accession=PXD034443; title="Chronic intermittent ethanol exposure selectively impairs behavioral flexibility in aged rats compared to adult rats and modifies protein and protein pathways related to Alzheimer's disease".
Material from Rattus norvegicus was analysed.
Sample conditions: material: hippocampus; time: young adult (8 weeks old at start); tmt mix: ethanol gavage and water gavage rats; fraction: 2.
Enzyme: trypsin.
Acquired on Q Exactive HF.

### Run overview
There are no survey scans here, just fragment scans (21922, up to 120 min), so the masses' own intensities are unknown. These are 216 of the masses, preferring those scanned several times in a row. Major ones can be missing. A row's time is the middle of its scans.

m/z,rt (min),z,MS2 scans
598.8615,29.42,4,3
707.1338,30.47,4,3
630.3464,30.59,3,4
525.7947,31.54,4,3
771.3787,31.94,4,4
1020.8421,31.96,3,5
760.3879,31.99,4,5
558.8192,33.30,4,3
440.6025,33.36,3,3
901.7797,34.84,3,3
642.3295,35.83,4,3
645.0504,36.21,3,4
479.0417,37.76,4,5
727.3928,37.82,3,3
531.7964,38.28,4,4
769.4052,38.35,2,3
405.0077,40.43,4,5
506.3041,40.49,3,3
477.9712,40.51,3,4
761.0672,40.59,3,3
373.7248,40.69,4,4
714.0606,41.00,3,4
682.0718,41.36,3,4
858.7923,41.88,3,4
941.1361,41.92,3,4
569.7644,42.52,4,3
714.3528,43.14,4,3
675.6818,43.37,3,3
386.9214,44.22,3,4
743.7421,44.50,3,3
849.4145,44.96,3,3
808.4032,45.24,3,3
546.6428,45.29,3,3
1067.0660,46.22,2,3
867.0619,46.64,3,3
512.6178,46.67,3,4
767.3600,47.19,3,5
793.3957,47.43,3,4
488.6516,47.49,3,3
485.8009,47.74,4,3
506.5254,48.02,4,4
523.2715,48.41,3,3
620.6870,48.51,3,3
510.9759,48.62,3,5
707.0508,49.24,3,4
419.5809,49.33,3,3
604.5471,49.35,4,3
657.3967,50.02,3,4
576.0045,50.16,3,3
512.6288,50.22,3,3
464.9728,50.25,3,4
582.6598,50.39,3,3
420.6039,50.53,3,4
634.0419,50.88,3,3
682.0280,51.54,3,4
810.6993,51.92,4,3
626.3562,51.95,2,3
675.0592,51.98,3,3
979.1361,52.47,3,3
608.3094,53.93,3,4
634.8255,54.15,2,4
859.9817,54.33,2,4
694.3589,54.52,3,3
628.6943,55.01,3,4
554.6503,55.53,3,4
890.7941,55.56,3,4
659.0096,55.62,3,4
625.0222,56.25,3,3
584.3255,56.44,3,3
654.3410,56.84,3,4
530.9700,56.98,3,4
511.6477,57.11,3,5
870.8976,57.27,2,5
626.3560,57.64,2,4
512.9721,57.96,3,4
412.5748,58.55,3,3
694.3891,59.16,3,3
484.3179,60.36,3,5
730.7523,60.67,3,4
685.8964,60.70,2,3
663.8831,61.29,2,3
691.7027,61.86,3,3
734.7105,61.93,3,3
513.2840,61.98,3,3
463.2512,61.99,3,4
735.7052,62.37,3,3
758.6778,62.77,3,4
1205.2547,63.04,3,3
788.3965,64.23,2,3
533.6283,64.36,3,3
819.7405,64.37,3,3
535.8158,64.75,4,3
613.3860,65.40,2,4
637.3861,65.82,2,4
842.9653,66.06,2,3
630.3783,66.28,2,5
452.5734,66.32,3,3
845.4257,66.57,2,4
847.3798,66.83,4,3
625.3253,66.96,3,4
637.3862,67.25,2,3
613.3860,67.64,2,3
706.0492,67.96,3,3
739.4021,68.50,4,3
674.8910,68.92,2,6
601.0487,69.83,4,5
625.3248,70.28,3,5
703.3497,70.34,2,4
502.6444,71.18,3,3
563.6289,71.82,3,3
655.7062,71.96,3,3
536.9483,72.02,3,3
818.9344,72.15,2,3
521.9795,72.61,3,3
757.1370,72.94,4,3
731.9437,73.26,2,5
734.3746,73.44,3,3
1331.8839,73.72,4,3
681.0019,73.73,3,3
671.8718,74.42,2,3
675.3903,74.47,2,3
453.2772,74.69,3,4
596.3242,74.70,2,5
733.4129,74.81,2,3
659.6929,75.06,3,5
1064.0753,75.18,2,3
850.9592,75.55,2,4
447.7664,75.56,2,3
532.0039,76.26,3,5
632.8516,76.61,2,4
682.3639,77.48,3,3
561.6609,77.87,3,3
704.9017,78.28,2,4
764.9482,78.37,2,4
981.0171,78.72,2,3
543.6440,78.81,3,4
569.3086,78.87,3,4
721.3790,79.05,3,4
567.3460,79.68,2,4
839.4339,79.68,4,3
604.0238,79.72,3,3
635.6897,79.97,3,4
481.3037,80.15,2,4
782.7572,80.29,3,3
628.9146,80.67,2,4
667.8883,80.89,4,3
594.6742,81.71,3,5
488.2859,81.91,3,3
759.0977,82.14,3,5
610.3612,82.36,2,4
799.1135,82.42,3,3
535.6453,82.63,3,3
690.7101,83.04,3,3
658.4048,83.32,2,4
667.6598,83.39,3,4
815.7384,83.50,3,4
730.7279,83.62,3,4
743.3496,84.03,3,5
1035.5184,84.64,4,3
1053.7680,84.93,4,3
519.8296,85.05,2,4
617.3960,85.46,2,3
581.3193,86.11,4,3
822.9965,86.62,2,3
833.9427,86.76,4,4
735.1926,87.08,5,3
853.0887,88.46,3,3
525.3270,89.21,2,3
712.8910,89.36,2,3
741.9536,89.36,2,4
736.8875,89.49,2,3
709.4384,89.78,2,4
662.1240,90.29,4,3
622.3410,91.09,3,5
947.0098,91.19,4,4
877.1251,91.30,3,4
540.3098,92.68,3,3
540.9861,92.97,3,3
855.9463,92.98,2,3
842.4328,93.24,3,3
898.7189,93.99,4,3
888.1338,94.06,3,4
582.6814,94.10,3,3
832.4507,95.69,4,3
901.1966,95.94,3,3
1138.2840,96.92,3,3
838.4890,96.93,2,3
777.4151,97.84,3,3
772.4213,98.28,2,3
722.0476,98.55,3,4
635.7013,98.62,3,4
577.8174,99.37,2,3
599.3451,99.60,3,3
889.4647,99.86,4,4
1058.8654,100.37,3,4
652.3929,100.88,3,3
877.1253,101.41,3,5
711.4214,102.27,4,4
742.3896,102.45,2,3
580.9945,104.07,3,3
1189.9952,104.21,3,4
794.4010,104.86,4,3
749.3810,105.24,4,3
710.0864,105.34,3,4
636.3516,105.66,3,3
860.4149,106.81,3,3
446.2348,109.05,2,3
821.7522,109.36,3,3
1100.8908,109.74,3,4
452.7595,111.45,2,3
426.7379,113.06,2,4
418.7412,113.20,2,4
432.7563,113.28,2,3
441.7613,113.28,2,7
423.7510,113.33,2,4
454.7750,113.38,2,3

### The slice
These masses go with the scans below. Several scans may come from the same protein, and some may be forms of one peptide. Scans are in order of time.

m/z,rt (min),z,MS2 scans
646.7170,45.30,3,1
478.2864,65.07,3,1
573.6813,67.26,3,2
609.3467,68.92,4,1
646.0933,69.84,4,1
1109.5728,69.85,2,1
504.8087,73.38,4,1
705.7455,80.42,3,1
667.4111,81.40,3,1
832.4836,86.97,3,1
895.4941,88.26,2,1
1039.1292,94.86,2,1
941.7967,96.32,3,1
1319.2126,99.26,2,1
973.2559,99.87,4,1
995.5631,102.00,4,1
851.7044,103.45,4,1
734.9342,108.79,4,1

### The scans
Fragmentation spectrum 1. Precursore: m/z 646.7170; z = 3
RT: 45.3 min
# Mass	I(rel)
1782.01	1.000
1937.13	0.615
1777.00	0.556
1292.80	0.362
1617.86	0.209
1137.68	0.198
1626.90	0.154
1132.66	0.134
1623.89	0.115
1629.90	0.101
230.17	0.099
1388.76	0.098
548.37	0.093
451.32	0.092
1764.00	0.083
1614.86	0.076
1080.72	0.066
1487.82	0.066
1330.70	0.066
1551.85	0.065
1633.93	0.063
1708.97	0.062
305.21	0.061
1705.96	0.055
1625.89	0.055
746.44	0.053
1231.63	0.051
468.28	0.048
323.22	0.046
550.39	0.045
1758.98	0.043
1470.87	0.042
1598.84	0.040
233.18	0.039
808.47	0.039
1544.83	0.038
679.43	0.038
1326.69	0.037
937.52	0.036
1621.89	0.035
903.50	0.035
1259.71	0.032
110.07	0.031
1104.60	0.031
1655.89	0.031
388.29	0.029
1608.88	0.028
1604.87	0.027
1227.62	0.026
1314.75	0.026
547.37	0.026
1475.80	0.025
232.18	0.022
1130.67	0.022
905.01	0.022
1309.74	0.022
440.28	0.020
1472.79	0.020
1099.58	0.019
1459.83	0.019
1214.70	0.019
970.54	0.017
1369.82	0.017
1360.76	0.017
Candidate: [+304.2071]-YTK[+304.2071]EEEVK[+304.2071]
Conf.: 90%
Source protein: Myotubularin-related protein 12 (Mtmr12, Q5FVM6)
Annotated peaks: b6 1388.76 | y1 451.32 | b7 1487.82 | tag ion 305.21 | b1 468.28 | y2 550.39 | y7 1470.87 | y4 808.47 | y3 679.43 | y5 937.52 | b5 1259.71 | b4 1130.67 | a1 440.28 | a7 1459.83 | y6 1369.82 | a6 1360.76

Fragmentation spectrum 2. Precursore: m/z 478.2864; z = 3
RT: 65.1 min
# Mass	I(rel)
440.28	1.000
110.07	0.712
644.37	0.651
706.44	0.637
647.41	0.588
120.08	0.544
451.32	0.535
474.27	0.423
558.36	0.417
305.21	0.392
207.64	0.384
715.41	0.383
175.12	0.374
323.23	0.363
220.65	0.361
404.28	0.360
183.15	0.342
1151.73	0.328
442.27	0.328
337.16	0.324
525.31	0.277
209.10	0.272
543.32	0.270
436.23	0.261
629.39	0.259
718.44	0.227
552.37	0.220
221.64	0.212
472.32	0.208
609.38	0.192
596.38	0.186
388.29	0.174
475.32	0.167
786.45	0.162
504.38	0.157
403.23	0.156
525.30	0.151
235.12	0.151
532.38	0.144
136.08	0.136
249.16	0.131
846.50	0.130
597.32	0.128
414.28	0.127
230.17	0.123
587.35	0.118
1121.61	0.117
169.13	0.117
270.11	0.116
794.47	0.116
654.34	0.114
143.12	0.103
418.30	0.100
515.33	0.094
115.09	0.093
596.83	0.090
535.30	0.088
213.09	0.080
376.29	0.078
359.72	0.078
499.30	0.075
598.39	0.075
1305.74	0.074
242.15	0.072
Candidate: [+304.2071]-VATAAAGLAVER
Conf.: 99%
Source protein: Isoform 2 of Synaptotagmin-7 (Syt7, Q62747-2) (or a close relative)
Annotated peaks: y6 644.37 | b4 647.41 | y4 474.27 | b3-H2O 558.36 | tag ion 305.21 | y7 715.41 | y1 175.12 | b1 404.28 | b4-H2O 629.39 | b5 718.44 | b2 475.32 | y8 786.45 | y3 403.23 | b7 846.50 | y5 587.35 | a1 376.29 | internal AGL 242.15

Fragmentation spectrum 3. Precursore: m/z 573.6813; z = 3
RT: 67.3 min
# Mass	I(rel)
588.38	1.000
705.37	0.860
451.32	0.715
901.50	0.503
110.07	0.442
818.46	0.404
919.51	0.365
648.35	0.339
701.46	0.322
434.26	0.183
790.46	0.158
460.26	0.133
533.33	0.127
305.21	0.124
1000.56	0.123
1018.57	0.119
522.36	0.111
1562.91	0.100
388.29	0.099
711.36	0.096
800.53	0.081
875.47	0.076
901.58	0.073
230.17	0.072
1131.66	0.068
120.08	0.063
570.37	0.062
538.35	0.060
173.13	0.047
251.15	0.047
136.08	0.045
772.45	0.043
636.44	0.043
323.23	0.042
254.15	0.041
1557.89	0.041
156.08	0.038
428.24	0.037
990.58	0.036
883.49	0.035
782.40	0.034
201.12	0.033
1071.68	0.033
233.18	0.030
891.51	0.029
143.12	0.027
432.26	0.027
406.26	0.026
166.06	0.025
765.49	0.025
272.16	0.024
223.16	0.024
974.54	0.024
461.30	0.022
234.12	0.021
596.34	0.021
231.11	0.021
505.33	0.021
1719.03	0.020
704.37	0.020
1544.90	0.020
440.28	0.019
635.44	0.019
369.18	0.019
Candidate: [+304.2071]-EVN[+0.9840]GITVLHK[+304.2071]
Conf.: 99%
Source protein: MAGUK p55 subfamily member 3 (Mpp3, O88954)
Annotated peaks: y2 588.38 | b4 705.37 | y1 451.32 | b6-H2O 901.50 | immonium H 110.07 | b5 818.46 | b6 919.51 | b3 648.35 | y3 701.46 | b1 434.26 | a5 790.46 | b2 533.33 | tag ion 305.21 | b7-H2O 1000.56 | b7 1018.57 | y4 800.53 | y5 901.58 | b8 1131.66 | y2-H2O 570.37 | internal TV-CO 173.13 | internal LH 251.15 | internal GIT-H2O 254.15 | a7 990.58 | internal TV 201.12 | y7 1071.68 | a6 891.51 | a1 406.26 | internal GIT 272.16 | internal LH-CO 223.16 | a2 505.33 | parent 1719.03

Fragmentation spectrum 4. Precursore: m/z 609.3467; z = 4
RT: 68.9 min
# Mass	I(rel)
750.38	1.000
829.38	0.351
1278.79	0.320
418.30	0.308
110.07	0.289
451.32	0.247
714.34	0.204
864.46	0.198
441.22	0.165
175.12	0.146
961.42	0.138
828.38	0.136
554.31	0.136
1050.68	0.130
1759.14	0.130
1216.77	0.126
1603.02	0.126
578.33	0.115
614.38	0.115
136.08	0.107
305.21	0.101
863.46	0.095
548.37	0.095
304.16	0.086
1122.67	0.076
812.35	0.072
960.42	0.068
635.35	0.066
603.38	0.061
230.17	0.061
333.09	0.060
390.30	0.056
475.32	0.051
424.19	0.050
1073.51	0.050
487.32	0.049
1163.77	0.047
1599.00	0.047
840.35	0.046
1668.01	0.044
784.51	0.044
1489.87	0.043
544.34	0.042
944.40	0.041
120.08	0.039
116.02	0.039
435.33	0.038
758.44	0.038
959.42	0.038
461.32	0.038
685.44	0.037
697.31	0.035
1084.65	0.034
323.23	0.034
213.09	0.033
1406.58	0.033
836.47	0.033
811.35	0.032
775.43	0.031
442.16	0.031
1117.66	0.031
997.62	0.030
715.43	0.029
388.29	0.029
Candidate: [+304.2071]-K[+304.2071]ALELDPDNDTYK[+304.2071]
Conf.: 99%
Source protein: Small glutamine-rich tetratricopeptide repeat-containing protein alpha (Sgta, O70593)
Annotated peaks: b6 1278.79 | y1 451.32 | b4 1050.68 | y2 614.38 | immonium Y 136.08 | tag ion 305.21 | b5 1163.77 | b3²⁺ 461.32 | y3 715.43
Probable second peptide in the scan: [+304.2071]-LC[+57.0215]GDLMNC[+57.0215]LHER (3+, m/z 607.96): y1 175.12 | y2 304.16 | y3 441.22 | y4 554.31 | b2 578.33 | b3 635.35 | y5 714.34 | b4 750.38 | y6 828.38 | b5 863.46 | y7 959.42

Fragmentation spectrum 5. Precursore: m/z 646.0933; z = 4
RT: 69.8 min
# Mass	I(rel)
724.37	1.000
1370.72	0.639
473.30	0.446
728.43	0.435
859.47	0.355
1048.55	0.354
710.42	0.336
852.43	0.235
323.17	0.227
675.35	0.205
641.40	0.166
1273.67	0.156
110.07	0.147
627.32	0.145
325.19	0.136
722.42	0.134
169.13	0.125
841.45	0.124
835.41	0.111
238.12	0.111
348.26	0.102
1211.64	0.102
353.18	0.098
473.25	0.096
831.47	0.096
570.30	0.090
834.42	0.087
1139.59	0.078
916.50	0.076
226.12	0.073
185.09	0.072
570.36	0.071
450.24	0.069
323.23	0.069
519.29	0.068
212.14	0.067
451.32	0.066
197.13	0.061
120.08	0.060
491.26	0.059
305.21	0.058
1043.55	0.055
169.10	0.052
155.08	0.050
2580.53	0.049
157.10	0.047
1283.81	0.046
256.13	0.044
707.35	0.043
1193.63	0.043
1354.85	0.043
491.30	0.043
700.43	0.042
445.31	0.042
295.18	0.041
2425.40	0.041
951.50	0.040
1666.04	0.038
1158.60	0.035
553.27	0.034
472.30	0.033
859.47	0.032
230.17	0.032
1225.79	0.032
Candidate: [+304.2071]-PAPASMPSPAPPQPVQPGPPGGSR
Conf.: 99%
Source protein: Rabphilin-3A (Rph3a, P47709)
Annotated peaks: y8 724.37 | y14 1370.72 | b2 473.30 | b5 728.43 | b6 859.47 | y11 1048.55 | b5-H2O 710.42 | y9 852.43 | internal PPQ 323.17 | b4 641.40 | y13 1273.67 | y7 627.32 | internal QPV 325.19 | internal PV-CO 169.13 | b6-H2O 841.45 | y9-NH3 835.41 | internal PAS-H2O 238.12 | b10 1211.64 | internal PSPA 353.18 | y5 473.25 | a6 831.47 | y6 570.30 | y9-H2O 834.42 | internal PQ 226.12 | internal PS 185.09 | b3 570.36 | internal PSPAP 450.24 | internal PPQPV 519.29 | internal PV 197.13 | internal PAPPQ 491.26 | tag ion 305.21 | b8 1043.55 | internal AP 169.10 | internal PG 155.08 | internal PS-CO 157.10 | internal PAS 256.13 | y8-NH3 707.35 | b10-H2O 1193.63 | a5 700.43 | a2 445.31 | y10 951.50 | y12-H2O 1158.60 | y6-NH3 553.27

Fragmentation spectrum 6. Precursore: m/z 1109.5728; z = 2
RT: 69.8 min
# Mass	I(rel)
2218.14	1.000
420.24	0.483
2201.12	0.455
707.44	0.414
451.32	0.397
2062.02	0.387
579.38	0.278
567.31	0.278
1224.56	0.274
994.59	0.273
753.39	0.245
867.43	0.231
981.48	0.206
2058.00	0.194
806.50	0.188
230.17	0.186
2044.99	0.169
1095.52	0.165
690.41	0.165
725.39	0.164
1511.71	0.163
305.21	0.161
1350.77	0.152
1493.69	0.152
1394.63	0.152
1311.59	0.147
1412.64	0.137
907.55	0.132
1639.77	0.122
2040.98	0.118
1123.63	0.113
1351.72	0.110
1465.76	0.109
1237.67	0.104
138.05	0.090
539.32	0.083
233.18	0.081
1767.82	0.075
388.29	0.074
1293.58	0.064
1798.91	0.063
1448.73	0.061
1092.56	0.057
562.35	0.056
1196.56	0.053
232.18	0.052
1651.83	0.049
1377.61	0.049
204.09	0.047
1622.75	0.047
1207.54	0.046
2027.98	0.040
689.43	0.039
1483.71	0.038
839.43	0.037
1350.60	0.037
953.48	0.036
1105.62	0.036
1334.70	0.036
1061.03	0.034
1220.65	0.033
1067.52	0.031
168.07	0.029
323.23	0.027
Candidate: [+304.2071]-DFWNNNESTVQQK[+304.2071]
Conf.: 99%
Source protein: Isoform 2 of Synaptotagmin-7 (Syt7, Q62747-2) (or a close relative)
Annotated peaks: parent 2218.14 | b1 420.24 | y3 707.44 | y1 451.32 | y2 579.38 | b2 567.31 | b7 1224.56 | y6 994.59 | b3 753.39 | b4 867.43 | b5 981.48 | y4 806.50 | b6 1095.52 | y3-NH3 690.41 | a3 725.39 | b10 1511.71 | tag ion 305.21 | b10-H2O 1493.69 | b9-H2O 1394.63 | b8 1311.59 | b9 1412.64 | y5 907.55 | b11 1639.77 | y7 1123.63 | y9 1351.72 | y10 1465.76 | y8 1237.67 | a2 539.32 | b12 1767.82 | b8-H2O 1293.58 | y12 1798.91 | y10-NH3 1448.73 | y2-NH3 562.35 | a7 1196.56 | y11 1651.83 | b11-NH3 1622.75 | b7-NH3 1207.54 | y3-H2O 689.43 | a10 1483.71 | a4 839.43 | a5 953.48 | y7-H2O 1105.62 | y9-NH3 1334.70 | y8-NH3 1220.65 | a6 1067.52

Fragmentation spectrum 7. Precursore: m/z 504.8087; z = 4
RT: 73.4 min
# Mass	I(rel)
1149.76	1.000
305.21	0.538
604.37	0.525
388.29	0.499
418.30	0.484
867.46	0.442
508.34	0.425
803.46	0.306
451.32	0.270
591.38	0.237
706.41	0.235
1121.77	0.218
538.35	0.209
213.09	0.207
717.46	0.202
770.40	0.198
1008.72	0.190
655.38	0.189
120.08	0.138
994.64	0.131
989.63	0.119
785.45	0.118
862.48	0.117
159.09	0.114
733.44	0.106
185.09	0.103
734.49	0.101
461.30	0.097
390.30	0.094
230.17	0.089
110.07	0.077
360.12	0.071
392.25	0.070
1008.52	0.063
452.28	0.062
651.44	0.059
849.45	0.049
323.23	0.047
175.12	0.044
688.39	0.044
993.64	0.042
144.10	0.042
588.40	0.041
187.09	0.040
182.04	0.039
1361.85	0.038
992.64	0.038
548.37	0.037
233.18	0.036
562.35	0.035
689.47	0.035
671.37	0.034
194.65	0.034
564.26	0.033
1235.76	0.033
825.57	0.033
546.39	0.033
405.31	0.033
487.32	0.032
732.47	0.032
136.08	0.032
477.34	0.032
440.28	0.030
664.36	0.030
Candidate: [+304.2071]-LWLK[+304.2071]PDM[+15.9949]GK[+304.2071]
Conf.: 99%
Source protein: Rabphilin-3A (Rph3a, P47709)
Annotated peaks: b4 1149.76 | tag ion 305.21 | b2 604.37 | b1 418.30 | y5 867.46 | y2 508.34 | y5-CH4SO 803.46 | y1 451.32 | y3-CH4SO 591.38 | y4-CH4SO 706.41 | a4 1121.77 | internal PD 213.09 | b3 717.46 | y4 770.40 | y3 655.38 | immonium W 159.09 | internal PD-CO 185.09 | a1 390.30 | internal PDM[+15.9949] 360.12 | y5-H2O 849.45 | b6 1361.85 | a3 689.47 | y6-CH4SO 1235.76 | internal LK[+304.2071] 546.39 | internal WLK[+304.2071] 732.47

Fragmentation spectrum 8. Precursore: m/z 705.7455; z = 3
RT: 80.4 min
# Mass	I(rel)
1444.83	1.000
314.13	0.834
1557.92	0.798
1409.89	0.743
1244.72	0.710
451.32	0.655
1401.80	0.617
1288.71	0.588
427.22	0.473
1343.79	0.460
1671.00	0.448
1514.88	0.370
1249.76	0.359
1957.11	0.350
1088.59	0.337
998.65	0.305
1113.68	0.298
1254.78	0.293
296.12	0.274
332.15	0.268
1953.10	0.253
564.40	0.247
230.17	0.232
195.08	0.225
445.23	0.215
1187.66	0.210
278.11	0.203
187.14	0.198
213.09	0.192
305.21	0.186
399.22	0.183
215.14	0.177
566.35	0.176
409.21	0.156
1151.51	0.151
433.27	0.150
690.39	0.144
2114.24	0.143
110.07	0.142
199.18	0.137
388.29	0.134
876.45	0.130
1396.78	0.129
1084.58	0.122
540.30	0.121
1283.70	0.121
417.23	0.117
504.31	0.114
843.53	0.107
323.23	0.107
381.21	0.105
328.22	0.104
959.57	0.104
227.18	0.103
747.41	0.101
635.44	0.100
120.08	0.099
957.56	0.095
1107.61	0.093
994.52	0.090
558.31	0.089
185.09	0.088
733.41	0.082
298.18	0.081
Candidate: ETTIIITVMDK[+304.2071]DK[+304.2071]
Conf.: 99%
Source protein: Isoform 2 of Synaptotagmin-7 (Syt7, Q62747-2) (or a close relative)
Annotated peaks: y7 1444.83 | b3-H2O 314.13 | y8 1557.92 | y5 1244.72 | y1 451.32 | b4-H2O 427.22 | y6 1343.79 | y9 1671.00 | y3 998.65 | y4 1113.68 | b3 332.15 | b4 445.23 | internal TI-CO 187.14 | b2-H2O 213.09 | tag ion 305.21 | internal TI 215.14 | y2 566.35 | internal II-CO 199.18 | b5-H2O 540.30 | a4 417.23 | internal TII 328.22 | internal II 227.18 | b5 558.31

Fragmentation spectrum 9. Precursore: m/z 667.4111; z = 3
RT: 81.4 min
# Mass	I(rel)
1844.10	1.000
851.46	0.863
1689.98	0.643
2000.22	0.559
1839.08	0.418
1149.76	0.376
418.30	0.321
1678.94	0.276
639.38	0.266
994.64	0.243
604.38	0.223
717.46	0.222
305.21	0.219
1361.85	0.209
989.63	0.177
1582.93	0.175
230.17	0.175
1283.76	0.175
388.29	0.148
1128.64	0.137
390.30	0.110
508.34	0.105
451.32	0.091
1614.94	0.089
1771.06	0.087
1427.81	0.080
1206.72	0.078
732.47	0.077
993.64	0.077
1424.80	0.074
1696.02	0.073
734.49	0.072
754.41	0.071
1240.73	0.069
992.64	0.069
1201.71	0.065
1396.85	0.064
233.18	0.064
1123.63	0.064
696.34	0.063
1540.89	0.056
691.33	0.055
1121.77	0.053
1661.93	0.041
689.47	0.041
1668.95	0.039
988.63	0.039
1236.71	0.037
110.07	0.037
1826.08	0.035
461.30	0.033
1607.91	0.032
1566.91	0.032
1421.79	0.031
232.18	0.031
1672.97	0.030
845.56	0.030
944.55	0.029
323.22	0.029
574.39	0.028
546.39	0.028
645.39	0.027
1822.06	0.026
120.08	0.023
Compared with scan 7, the neutral mass is about 15.99 Da lighter. The peaks in common include that scan's b1, b2, b3, b4, b6, y1 and y2. Shifted by that mass: that scan's y3 to 639.38, y4 to 754.41, y5 to 851.46.
Candidate: [+304.2071]-LWLK[+304.2071]PDMGK[+304.2071]
Conf.: 99%
Source protein: Rabphilin-3A (Rph3a, P47709)
Annotated peaks: y5 851.46 | parent 2000.22 | b4 1149.76 | b1 418.30 | y3 639.38 | b2 604.38 | b3 717.46 | tag ion 305.21 | b6 1361.85 | y8 1582.93 | y6 1283.76 | a1 390.30 | y2 508.34 | y1 451.32 | internal WLK[+304.2071] 732.47 | y4 754.41 | y7 1396.85 | a4 1121.77 | a3 689.47 | internal K[+304.2071]PD 645.39

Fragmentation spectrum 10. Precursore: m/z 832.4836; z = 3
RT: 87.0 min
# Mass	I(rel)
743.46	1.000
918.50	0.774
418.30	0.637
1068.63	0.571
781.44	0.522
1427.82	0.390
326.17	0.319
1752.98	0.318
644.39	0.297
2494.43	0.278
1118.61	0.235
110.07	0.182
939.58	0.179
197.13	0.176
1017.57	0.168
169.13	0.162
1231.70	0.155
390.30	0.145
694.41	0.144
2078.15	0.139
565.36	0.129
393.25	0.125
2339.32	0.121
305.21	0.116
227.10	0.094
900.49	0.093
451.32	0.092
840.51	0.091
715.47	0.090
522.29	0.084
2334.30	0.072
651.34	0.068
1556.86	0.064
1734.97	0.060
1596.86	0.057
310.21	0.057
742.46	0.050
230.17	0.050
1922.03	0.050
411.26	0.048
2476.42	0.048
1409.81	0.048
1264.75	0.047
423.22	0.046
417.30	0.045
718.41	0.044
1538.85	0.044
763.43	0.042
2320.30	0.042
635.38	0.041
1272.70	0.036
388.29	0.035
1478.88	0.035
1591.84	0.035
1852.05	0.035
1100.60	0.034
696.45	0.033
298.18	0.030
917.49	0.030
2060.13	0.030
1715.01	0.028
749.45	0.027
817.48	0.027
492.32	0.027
Candidate: [+304.2071]-LPEVPVEPVLTVHSENK[+304.2071]
Conf.: 99%
Source protein: Pinin (Pnn, D3ZAY8)
Annotated peaks: b4 743.46 | y5 918.50 | b1 418.30 | b7 1068.63 | y4 781.44 | y10 1427.82 | internal PEV 326.17 | y13 1752.98 | b3 644.39 | y7 1118.61 | immonium H 110.07 | b6 939.58 | internal VP 197.13 | y6 1017.57 | internal VP-CO 169.13 | y8 1231.70 | a1 390.30 | y3 694.41 | y16 2078.15 | y2 565.36 | tag ion 305.21 | internal PE 227.10 | y5-H2O 900.49 | y1 451.32 | b5 840.51 | a4 715.47 | internal PEVPV 522.29 | internal PEVPVE 651.34 | y11 1556.86 | y13-H2O 1734.97 | internal PVL 310.21 | internal PVLT 411.26 | y10-H2O 1409.81 | b9 1264.75 | internal PEVP 423.22 | y11-H2O 1538.85 | y4-H2O 763.43 | internal PVEPVL 635.38 | b11 1478.88 | y14 1852.05 | y7-H2O 1100.60 | y16-H2O 2060.13 | b13 1715.01

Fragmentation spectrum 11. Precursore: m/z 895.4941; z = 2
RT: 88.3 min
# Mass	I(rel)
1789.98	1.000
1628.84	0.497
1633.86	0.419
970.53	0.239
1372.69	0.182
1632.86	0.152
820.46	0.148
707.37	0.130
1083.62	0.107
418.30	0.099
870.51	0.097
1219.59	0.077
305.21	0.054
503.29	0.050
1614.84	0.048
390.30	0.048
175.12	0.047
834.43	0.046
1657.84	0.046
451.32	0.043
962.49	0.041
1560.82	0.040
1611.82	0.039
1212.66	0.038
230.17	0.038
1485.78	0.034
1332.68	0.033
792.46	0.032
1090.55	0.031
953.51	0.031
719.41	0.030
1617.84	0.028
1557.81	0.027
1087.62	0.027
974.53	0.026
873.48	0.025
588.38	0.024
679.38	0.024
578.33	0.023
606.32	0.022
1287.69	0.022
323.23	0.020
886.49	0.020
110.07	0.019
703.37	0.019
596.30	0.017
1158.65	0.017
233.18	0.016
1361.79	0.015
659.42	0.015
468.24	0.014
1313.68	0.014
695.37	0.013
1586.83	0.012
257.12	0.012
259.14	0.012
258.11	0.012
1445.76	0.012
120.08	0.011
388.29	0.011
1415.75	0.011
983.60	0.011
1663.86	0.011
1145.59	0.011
Candidate: [+304.2071]-IC[+57.0215]ELPGLAEQVTR
Conf.: 99%
Source protein: Mitochondrial antiviral-signaling protein (Mavs, Q66HG9)
Annotated peaks: parent 1789.98 | y9 970.53 | y12 1372.69 | b4 820.46 | b3 707.37 | y10 1083.62 | b1 418.30 | tag ion 305.21 | y4 503.29 | a1 390.30 | y1 175.12 | y11 1212.66 | a4 792.46 | y9-NH3 953.51 | b7 1087.62 | b6 974.53 | y8 873.48 | a3 679.38 | b2 578.33 | b9 1287.69 | parent-H2O²⁺ 886.49 | y6 703.37 | internal PGLAEQ 596.30 | b8 1158.65 | internal PGLAE 468.24 | y2-NH3 259.14 | b10 1415.75

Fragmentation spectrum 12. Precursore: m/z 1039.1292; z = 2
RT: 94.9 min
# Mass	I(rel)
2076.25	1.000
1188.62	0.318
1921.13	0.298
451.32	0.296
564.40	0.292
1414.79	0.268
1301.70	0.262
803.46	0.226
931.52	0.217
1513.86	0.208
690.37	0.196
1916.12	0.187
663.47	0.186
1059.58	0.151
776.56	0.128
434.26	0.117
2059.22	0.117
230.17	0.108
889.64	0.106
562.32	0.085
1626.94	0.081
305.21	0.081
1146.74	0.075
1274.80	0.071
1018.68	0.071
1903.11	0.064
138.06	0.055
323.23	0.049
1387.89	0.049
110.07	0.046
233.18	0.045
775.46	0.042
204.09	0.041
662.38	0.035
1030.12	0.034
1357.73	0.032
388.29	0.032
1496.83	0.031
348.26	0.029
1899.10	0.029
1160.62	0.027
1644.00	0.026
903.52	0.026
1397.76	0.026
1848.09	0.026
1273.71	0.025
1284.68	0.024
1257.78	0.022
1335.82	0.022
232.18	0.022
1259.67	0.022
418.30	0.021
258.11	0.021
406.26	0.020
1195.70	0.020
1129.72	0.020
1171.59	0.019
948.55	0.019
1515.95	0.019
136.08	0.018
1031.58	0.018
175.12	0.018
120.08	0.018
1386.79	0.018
Candidate: [+304.2071]-EQQLQQELLVLK[+304.2071]
Conf.: 99%
Source protein: Histone deacetylase (Hdac5, A0A8I6G4R8)
Annotated peaks: b7 1188.62 | y1 451.32 | y2 564.40 | b9 1414.79 | b8 1301.70 | b4 803.46 | b5 931.52 | b10 1513.86 | b3 690.37 | y3 663.47 | b6 1059.58 | y4 776.56 | b1 434.26 | y5 889.64 | b2 562.32 | b11 1626.94 | tag ion 305.21 | y7 1146.74 | y8 1274.80 | y6 1018.68 | y9 1387.89 | a4 775.46 | a3 662.38 | parent-H2O²⁺ 1030.12 | b10-NH3 1496.83 | a7 1160.62 | y11 1644.00 | a5 903.52 | b9-NH3 1397.76 | a8 1273.71 | b8-NH3 1284.68 | y8-NH3 1257.78 | internal QE 258.11 | a1 406.26 | y7-NH3 1129.72 | b7-NH3 1171.59 | y10 1515.95 | a6 1031.58 | a9 1386.79

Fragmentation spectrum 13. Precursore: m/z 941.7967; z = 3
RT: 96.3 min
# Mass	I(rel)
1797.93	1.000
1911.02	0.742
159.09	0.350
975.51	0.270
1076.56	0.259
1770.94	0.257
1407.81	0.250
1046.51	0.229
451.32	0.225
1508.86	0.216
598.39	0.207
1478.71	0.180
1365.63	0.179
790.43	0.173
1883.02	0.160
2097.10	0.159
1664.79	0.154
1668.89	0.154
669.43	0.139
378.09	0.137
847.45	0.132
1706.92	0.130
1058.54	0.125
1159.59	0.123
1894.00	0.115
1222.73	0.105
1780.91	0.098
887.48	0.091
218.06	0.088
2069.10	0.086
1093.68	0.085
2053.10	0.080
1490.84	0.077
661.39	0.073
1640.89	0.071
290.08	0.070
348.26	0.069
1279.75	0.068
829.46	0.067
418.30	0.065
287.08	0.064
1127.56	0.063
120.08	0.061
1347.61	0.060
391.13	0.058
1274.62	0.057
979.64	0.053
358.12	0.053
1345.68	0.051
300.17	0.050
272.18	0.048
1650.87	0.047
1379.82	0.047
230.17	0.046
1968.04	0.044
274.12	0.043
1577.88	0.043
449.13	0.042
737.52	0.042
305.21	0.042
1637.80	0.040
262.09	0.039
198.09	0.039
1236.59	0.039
Candidate: [+304.2071]-K[+304.2071]LENEGQTC[+57.0215]ELWLC[+57.0215]GC[+57.0215]AF
Conf.: 99%
Source protein: Ganglioside-induced differentiation-associated protein 1-like 1 (Gdap1l1, B4F774)
Annotated peaks: b10 1797.93 | b11 1911.02 | immonium W 159.09 | b7 1407.81 | b8 1508.86 | a11 1883.02 | b12 2097.10 | b9 1668.89 | internal C[+57.0215]GC[+57.0215] 378.09 | b11-NH3 1894.00 | b5 1222.73 | b10-NH3 1780.91 | internal C[+57.0215]G 218.06 | a12 2069.10 | b4 1093.68 | b8-H2O 1490.84 | a9 1640.89 | internal C[+57.0215]E 290.08 | b6 1279.75 | immonium F 120.08 | internal TC[+57.0215]E 391.13 | b3 979.64 | internal LW 300.17 | internal LW-CO 272.18 | b9-H2O 1650.87 | a7 1379.82 | internal LC[+57.0215] 274.12 | internal C[+57.0215]GC[+57.0215]A 449.13 | b1 737.52 | tag ion 305.21 | internal TC[+57.0215] 262.09

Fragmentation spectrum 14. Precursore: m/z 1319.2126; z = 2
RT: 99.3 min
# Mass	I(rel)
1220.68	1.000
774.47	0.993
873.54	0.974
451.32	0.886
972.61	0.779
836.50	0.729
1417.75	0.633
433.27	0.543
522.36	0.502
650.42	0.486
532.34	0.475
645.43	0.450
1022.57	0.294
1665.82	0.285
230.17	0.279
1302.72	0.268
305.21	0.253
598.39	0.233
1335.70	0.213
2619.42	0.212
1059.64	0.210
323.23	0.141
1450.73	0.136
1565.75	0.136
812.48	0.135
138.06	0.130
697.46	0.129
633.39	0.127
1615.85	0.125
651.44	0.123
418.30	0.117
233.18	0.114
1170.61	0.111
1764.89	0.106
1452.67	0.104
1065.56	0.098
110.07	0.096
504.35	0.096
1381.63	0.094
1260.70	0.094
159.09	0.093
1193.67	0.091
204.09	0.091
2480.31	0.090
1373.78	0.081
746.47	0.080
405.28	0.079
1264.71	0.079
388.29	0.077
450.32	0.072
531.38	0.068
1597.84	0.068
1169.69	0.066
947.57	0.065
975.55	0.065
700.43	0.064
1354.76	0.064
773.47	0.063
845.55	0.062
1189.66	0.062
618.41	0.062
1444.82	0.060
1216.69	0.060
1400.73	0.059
Candidate: [+304.2071]-QVLEVVSQDDPTWWQAK[+304.2071]
Conf.: 99%
Source protein: MAGUK p55 subfamily member 3 (Mpp3, O88954)
Annotated peaks: y7 1220.68 | b4 774.47 | b5 873.54 | y1 451.32 | b6 972.61 | y4 836.50 | b10 1417.75 | b1 433.27 | y2 522.36 | y3 650.42 | b2 532.34 | b3 645.43 | y5 1022.57 | y11 1665.82 | b9 1302.72 | tag ion 305.21 | y8 1335.70 | b7 1059.64 | y9 1450.73 | y3-NH3 633.39 | b12 1615.85 | y12 1764.89 | a2 504.35 | immonium W 159.09 | a4 746.47 | a1 405.28 | b12-H2O 1597.84 | b8-H2O 1169.69 | b10-NH3 1400.73
Probable second peptide in the scan: [+304.2071]-LISLTDENALAGNEELTVK[+304.2071] (2+, m/z 1319.74): b2 531.38 | b3 618.41 | y3 651.44 | b6 947.57 | y8 1193.67 | y9 1264.71

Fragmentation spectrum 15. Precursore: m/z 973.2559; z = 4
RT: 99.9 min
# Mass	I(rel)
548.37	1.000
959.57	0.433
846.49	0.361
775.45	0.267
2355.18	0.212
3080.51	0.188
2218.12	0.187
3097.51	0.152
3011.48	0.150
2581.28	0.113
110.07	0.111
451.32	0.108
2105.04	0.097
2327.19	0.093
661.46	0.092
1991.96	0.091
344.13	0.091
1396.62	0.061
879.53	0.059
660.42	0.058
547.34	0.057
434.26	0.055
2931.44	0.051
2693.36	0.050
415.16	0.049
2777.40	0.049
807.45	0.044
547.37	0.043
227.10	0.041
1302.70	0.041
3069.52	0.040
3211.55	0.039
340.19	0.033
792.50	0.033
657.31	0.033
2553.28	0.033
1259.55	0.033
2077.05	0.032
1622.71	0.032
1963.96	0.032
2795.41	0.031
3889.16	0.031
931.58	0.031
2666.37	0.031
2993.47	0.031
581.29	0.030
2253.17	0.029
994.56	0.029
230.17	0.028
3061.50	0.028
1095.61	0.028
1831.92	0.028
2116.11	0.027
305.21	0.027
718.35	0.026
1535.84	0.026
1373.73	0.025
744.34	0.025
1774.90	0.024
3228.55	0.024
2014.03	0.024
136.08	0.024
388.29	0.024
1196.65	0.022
Candidate: [+304.2071]-ELLDALPMDAYTHGC[+57.0215]ILHPELTTDSMIPK[+304.2071]
Conf.: 99%
Source protein: Ganglioside-induced differentiation-associated protein 1-like 1 (Gdap1l1, B4F774)
Annotated peaks: y2 548.37 | b6 959.57 | b5 846.49 | b4 775.45 | b18 2355.18 | b25-H2O 3080.51 | b17 2218.12 | b24 3011.48 | b20 2581.28 | immonium H 110.07 | y1 451.32 | b16 2105.04 | a18 2327.19 | y3 661.46 | b15 1991.96 | internal PMD 344.13 | y5 879.53 | b3 660.42 | b2 547.34 | b1 434.26 | y23 2931.44 | internal PMDA 415.16 | b22-H2O 2777.40 | internal PE 227.10 | b9 1302.70 | b26-H2O 3211.55 | internal PEL 340.19 | y4 792.50 | internal PELTTD 657.31 | a20 2553.28 | a16 2077.05 | a15 1963.96 | b22 2795.41 | a6 931.58 | b24-H2O 2993.47 | y17 2253.17 | y6 994.56 | y7 1095.61 | b14 1831.92 | y16 2116.11 | tag ion 305.21 | y11 1535.84 | b10 1373.73 | b13 1774.90 | immonium Y 136.08 | y8 1196.65

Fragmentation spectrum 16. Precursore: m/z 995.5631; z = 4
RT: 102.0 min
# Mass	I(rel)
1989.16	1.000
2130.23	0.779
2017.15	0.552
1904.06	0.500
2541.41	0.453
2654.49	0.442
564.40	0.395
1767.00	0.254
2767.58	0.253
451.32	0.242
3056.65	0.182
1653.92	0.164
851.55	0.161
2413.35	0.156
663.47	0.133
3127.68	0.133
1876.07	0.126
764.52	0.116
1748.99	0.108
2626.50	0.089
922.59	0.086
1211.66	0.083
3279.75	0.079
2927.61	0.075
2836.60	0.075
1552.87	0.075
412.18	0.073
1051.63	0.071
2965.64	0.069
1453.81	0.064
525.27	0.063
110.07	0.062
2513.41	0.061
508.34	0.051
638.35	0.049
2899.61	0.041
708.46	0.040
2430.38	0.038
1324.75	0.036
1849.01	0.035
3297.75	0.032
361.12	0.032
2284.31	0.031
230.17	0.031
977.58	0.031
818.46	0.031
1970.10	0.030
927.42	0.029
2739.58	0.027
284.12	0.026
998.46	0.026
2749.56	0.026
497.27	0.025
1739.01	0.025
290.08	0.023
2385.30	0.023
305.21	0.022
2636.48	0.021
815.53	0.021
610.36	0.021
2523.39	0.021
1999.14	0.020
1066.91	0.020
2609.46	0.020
Candidate: [+304.2071]-EVTEK[+304.2071]EEVTLHLLPGEQLLC[+57.0215]EASTVLK[+304.2071] selected as M+1
Conf.: 99%
Source protein: Myotubularin-related protein 12 (Mtmr12, Q5FVM6)
Annotated peaks: a12 1989.16 | b13 2130.23 | b12 2017.15 | b11 1904.06 | b17 2541.41 | b18 2654.49 | y2 564.40 | b10 1767.00 | b19 2767.58 | y1 451.32 | b21 3056.65 | b9 1653.92 | y5 851.55 | b16 2413.35 | y3 663.47 | b22 3127.68 | a11 1876.07 | y4 764.52 | b10-H2O 1748.99 | a18 2626.50 | y6 922.59 | y8 1211.66 | b20 2927.61 | b8 1552.87 | internal PGEQ 412.18 | y7 1051.63 | b7 1453.81 | internal PGEQL 525.27 | immonium H 110.07 | a17 2513.41 | internal PGEQLL 638.35 | a20 2899.61 | y14 1849.01 | b24-H2O 3297.75 | internal C[+57.0215]EA 361.12 | b15 2284.31 | b9-H2O²⁺ 818.46 | a19 2739.58 | internal PGE 284.12 | b19-H2O 2749.56 | a10 1739.01 | internal C[+57.0215]E 290.08 | tag ion 305.21 | b18-H2O 2636.48 | b17-H2O 2523.39 | b12-H2O 1999.14

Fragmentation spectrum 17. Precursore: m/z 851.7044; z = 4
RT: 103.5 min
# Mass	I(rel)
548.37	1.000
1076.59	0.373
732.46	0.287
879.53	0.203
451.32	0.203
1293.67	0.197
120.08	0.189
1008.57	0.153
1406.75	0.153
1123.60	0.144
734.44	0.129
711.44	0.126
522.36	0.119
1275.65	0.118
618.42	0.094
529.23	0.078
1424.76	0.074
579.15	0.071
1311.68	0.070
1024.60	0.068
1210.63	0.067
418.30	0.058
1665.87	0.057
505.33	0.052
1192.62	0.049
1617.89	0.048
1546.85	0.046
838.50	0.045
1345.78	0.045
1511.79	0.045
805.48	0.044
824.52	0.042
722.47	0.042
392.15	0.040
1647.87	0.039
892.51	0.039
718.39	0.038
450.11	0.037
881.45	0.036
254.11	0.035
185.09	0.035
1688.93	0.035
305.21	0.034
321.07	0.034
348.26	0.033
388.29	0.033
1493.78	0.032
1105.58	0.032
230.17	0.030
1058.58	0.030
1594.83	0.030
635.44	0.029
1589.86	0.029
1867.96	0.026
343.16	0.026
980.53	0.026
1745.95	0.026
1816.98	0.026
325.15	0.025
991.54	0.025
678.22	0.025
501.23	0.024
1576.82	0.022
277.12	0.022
Candidate: [+304.2071]-LSLNFEDSTLSTATTLESIPSSAGEPK[+304.2071]
Conf.: 99%
Source protein: a variant or close relative of Isoform 2 of Synaptotagmin-7 (Syt7, Q62747-2)
Annotated peaks: y2 548.37 | y8 1076.59 | b4 732.46 | b5 879.53 | y1 451.32 | b9-H2O 1293.67 | immonium F 120.08 | b6 1008.57 | b10-H2O 1406.75 | b7 1123.60 | y4 734.44 | b3 618.42 | internal PSSAGE 529.23 | b10 1424.76 | b9 1311.68 | b8 1210.63 | b1 418.30 | b13-H2O 1665.87 | b2 505.33 | b8-H2O 1192.62 | b11 1511.79 | y5 805.48 | internal FED 392.15 | y6 892.51 | internal PS 185.09 | tag ion 305.21 | y8-H2O 1058.58 | b12-H2O 1594.83 | b15-H2O 1867.96 | internal PSSA 343.16 | b6-NH3 991.54 | internal FE 277.12

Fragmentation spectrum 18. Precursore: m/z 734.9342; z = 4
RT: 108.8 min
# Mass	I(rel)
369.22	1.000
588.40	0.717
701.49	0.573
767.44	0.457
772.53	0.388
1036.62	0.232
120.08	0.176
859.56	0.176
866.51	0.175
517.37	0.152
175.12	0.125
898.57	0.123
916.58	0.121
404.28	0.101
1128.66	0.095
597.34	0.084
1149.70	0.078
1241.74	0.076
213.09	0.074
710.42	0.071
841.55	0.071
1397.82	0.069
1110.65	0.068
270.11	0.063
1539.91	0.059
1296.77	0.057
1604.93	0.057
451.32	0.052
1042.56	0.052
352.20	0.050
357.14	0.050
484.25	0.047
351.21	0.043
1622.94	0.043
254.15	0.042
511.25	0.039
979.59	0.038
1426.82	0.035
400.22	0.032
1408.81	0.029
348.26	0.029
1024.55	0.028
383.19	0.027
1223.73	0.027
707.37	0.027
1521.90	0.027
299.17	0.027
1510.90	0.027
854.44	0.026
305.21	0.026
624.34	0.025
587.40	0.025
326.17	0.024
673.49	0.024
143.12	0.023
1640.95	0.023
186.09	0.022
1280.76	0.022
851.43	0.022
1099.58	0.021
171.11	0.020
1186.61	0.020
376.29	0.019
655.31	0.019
Candidate: [+304.2071]-VLALASGPDLGQLTFLGLVGIIDPPR
Conf.: 99%
Source protein: a variant or close relative of Calcium-transporting ATPase type 2C member 1 (Atp2c1, Q64566)
Annotated peaks: y3 369.22 | b3 588.40 | b4 701.49 | y7 767.44 | b5 772.53 | y10 1036.62 | immonium F 120.08 | b6 859.56 | y8 866.51 | b2 517.37 | y1 175.12 | b7-H2O 898.57 | b7 916.58 | b1 404.28 | b9 1128.66 | y5 597.34 | y11 1149.70 | b10 1241.74 | internal PD 213.09 | y6 710.42 | b6-H2O 841.55 | y13 1397.82 | b9-H2O 1110.65 | internal GPD 270.11 | b13 1539.91 | y12 1296.77 | y3-NH3 352.20 | internal SGPD 357.14 | y4 484.25 | y3-H2O 351.21 | b14-H2O 1622.94 | internal PDLGQ 511.25 | y9 979.59 | b12 1426.82 | internal GQLT 400.22 | b12-H2O 1408.81 | internal GPDL 383.19 | b10-H2O 1223.73 | b13-H2O 1521.90 | y5²⁺ 299.17 | y14 1510.90 | tag ion 305.21 | internal PDLGQL 624.34 | internal PDL 326.17 | a4 673.49 | internal LG-CO 143.12 | b14 1640.95 | internal GQ 186.09 | b11-H2O 1280.76 | internal LG 171.11 | a1 376.29

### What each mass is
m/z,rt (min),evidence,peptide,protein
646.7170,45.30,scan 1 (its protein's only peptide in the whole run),[+304.2071]-YTK[+304.2071]EEEVK[+304.2071],Mtmr12 (rests on one peptide)
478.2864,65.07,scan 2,[+304.2071]-VATAAAGLAVER,Syt7 (or a close relative)
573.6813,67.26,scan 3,[+304.2071]-EVN[+0.9840]GITVLHK[+304.2071],Mpp3
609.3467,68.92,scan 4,[+304.2071]-K[+304.2071]ALELDPDNDTYK[+304.2071],Sgta
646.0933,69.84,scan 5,[+304.2071]-PAPASMPSPAPPQPVQPGPPGGSR,Rph3a
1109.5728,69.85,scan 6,[+304.2071]-DFWNNNESTVQQK[+304.2071],Syt7 (or a close relative)
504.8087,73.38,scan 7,[+304.2071]-LWLK[+304.2071]PDM[+15.9949]GK[+304.2071],Rph3a
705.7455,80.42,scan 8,ETTIIITVMDK[+304.2071]DK[+304.2071],Syt7 (or a close relative)
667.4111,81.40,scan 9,[+304.2071]-LWLK[+304.2071]PDMGK[+304.2071],Rph3a
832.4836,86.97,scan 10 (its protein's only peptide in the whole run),[+304.2071]-LPEVPVEPVLTVHSENK[+304.2071],Pnn (rests on one peptide)
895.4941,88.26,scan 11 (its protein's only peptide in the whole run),[+304.2071]-IC[+57.0215]ELPGLAEQVTR,Mavs (rests on one peptide)
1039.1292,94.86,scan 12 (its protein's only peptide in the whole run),[+304.2071]-EQQLQQELLVLK[+304.2071],Hdac5 (rests on one peptide)
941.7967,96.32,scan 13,[+304.2071]-K[+304.2071]LENEGQTC[+57.0215]ELWLC[+57.0215]GC[+57.0215]AF,Gdap1l1
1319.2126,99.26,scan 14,[+304.2071]-QVLEVVSQDDPTWWQAK[+304.2071],Mpp3
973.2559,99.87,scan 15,[+304.2071]-ELLDALPMDAYTHGC[+57.0215]ILHPELTTDSMIPK[+304.2071],Gdap1l1
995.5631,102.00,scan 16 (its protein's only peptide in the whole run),[+304.2071]-EVTEK[+304.2071]EEVTLHLLPGEQLLC[+57.0215]EASTVLK[+304.2071] selected as M+1,Mtmr12 (rests on one peptide)
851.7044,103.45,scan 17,[+304.2071]-LSLNFEDSTLSTATTLESIPSSAGEPK[+304.2071],a variant or close relative of Syt7
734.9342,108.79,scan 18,[+304.2071]-VLALASGPDLGQLTFLGLVGIIDPPR,a variant or close relative of Atp2c1

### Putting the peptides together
- Scans 1 and 16: 2 peptides of Myotubularin-related protein 12 (Mtmr12, Q5FVM6). These scans cover residues 35-61 and 157-164 of its 748 residues.
- Scans 2, 6, 8 and 17: 4 peptides of Isoform 2 of Synaptotagmin-7 (Syt7, Q62747-2) or of its close relatives.
- Scans 3 and 14: 2 peptides of MAGUK p55 subfamily member 3 (Mpp3, O88954). These scans cover residues 185-194 and 258-274 of its 585 residues.
- Scans 5, 7 and 9: 2 peptides of Rabphilin-3A (Rph3a, P47709). These scans cover residues 280-303 and 582-590 of its 684 residues.
- Scans 13 and 15: 2 peptides of Ganglioside-induced differentiation-associated protein 1-like 1 (Gdap1l1, B4F774). These scans cover residues 158-186 and 259-276 of its 377 residues.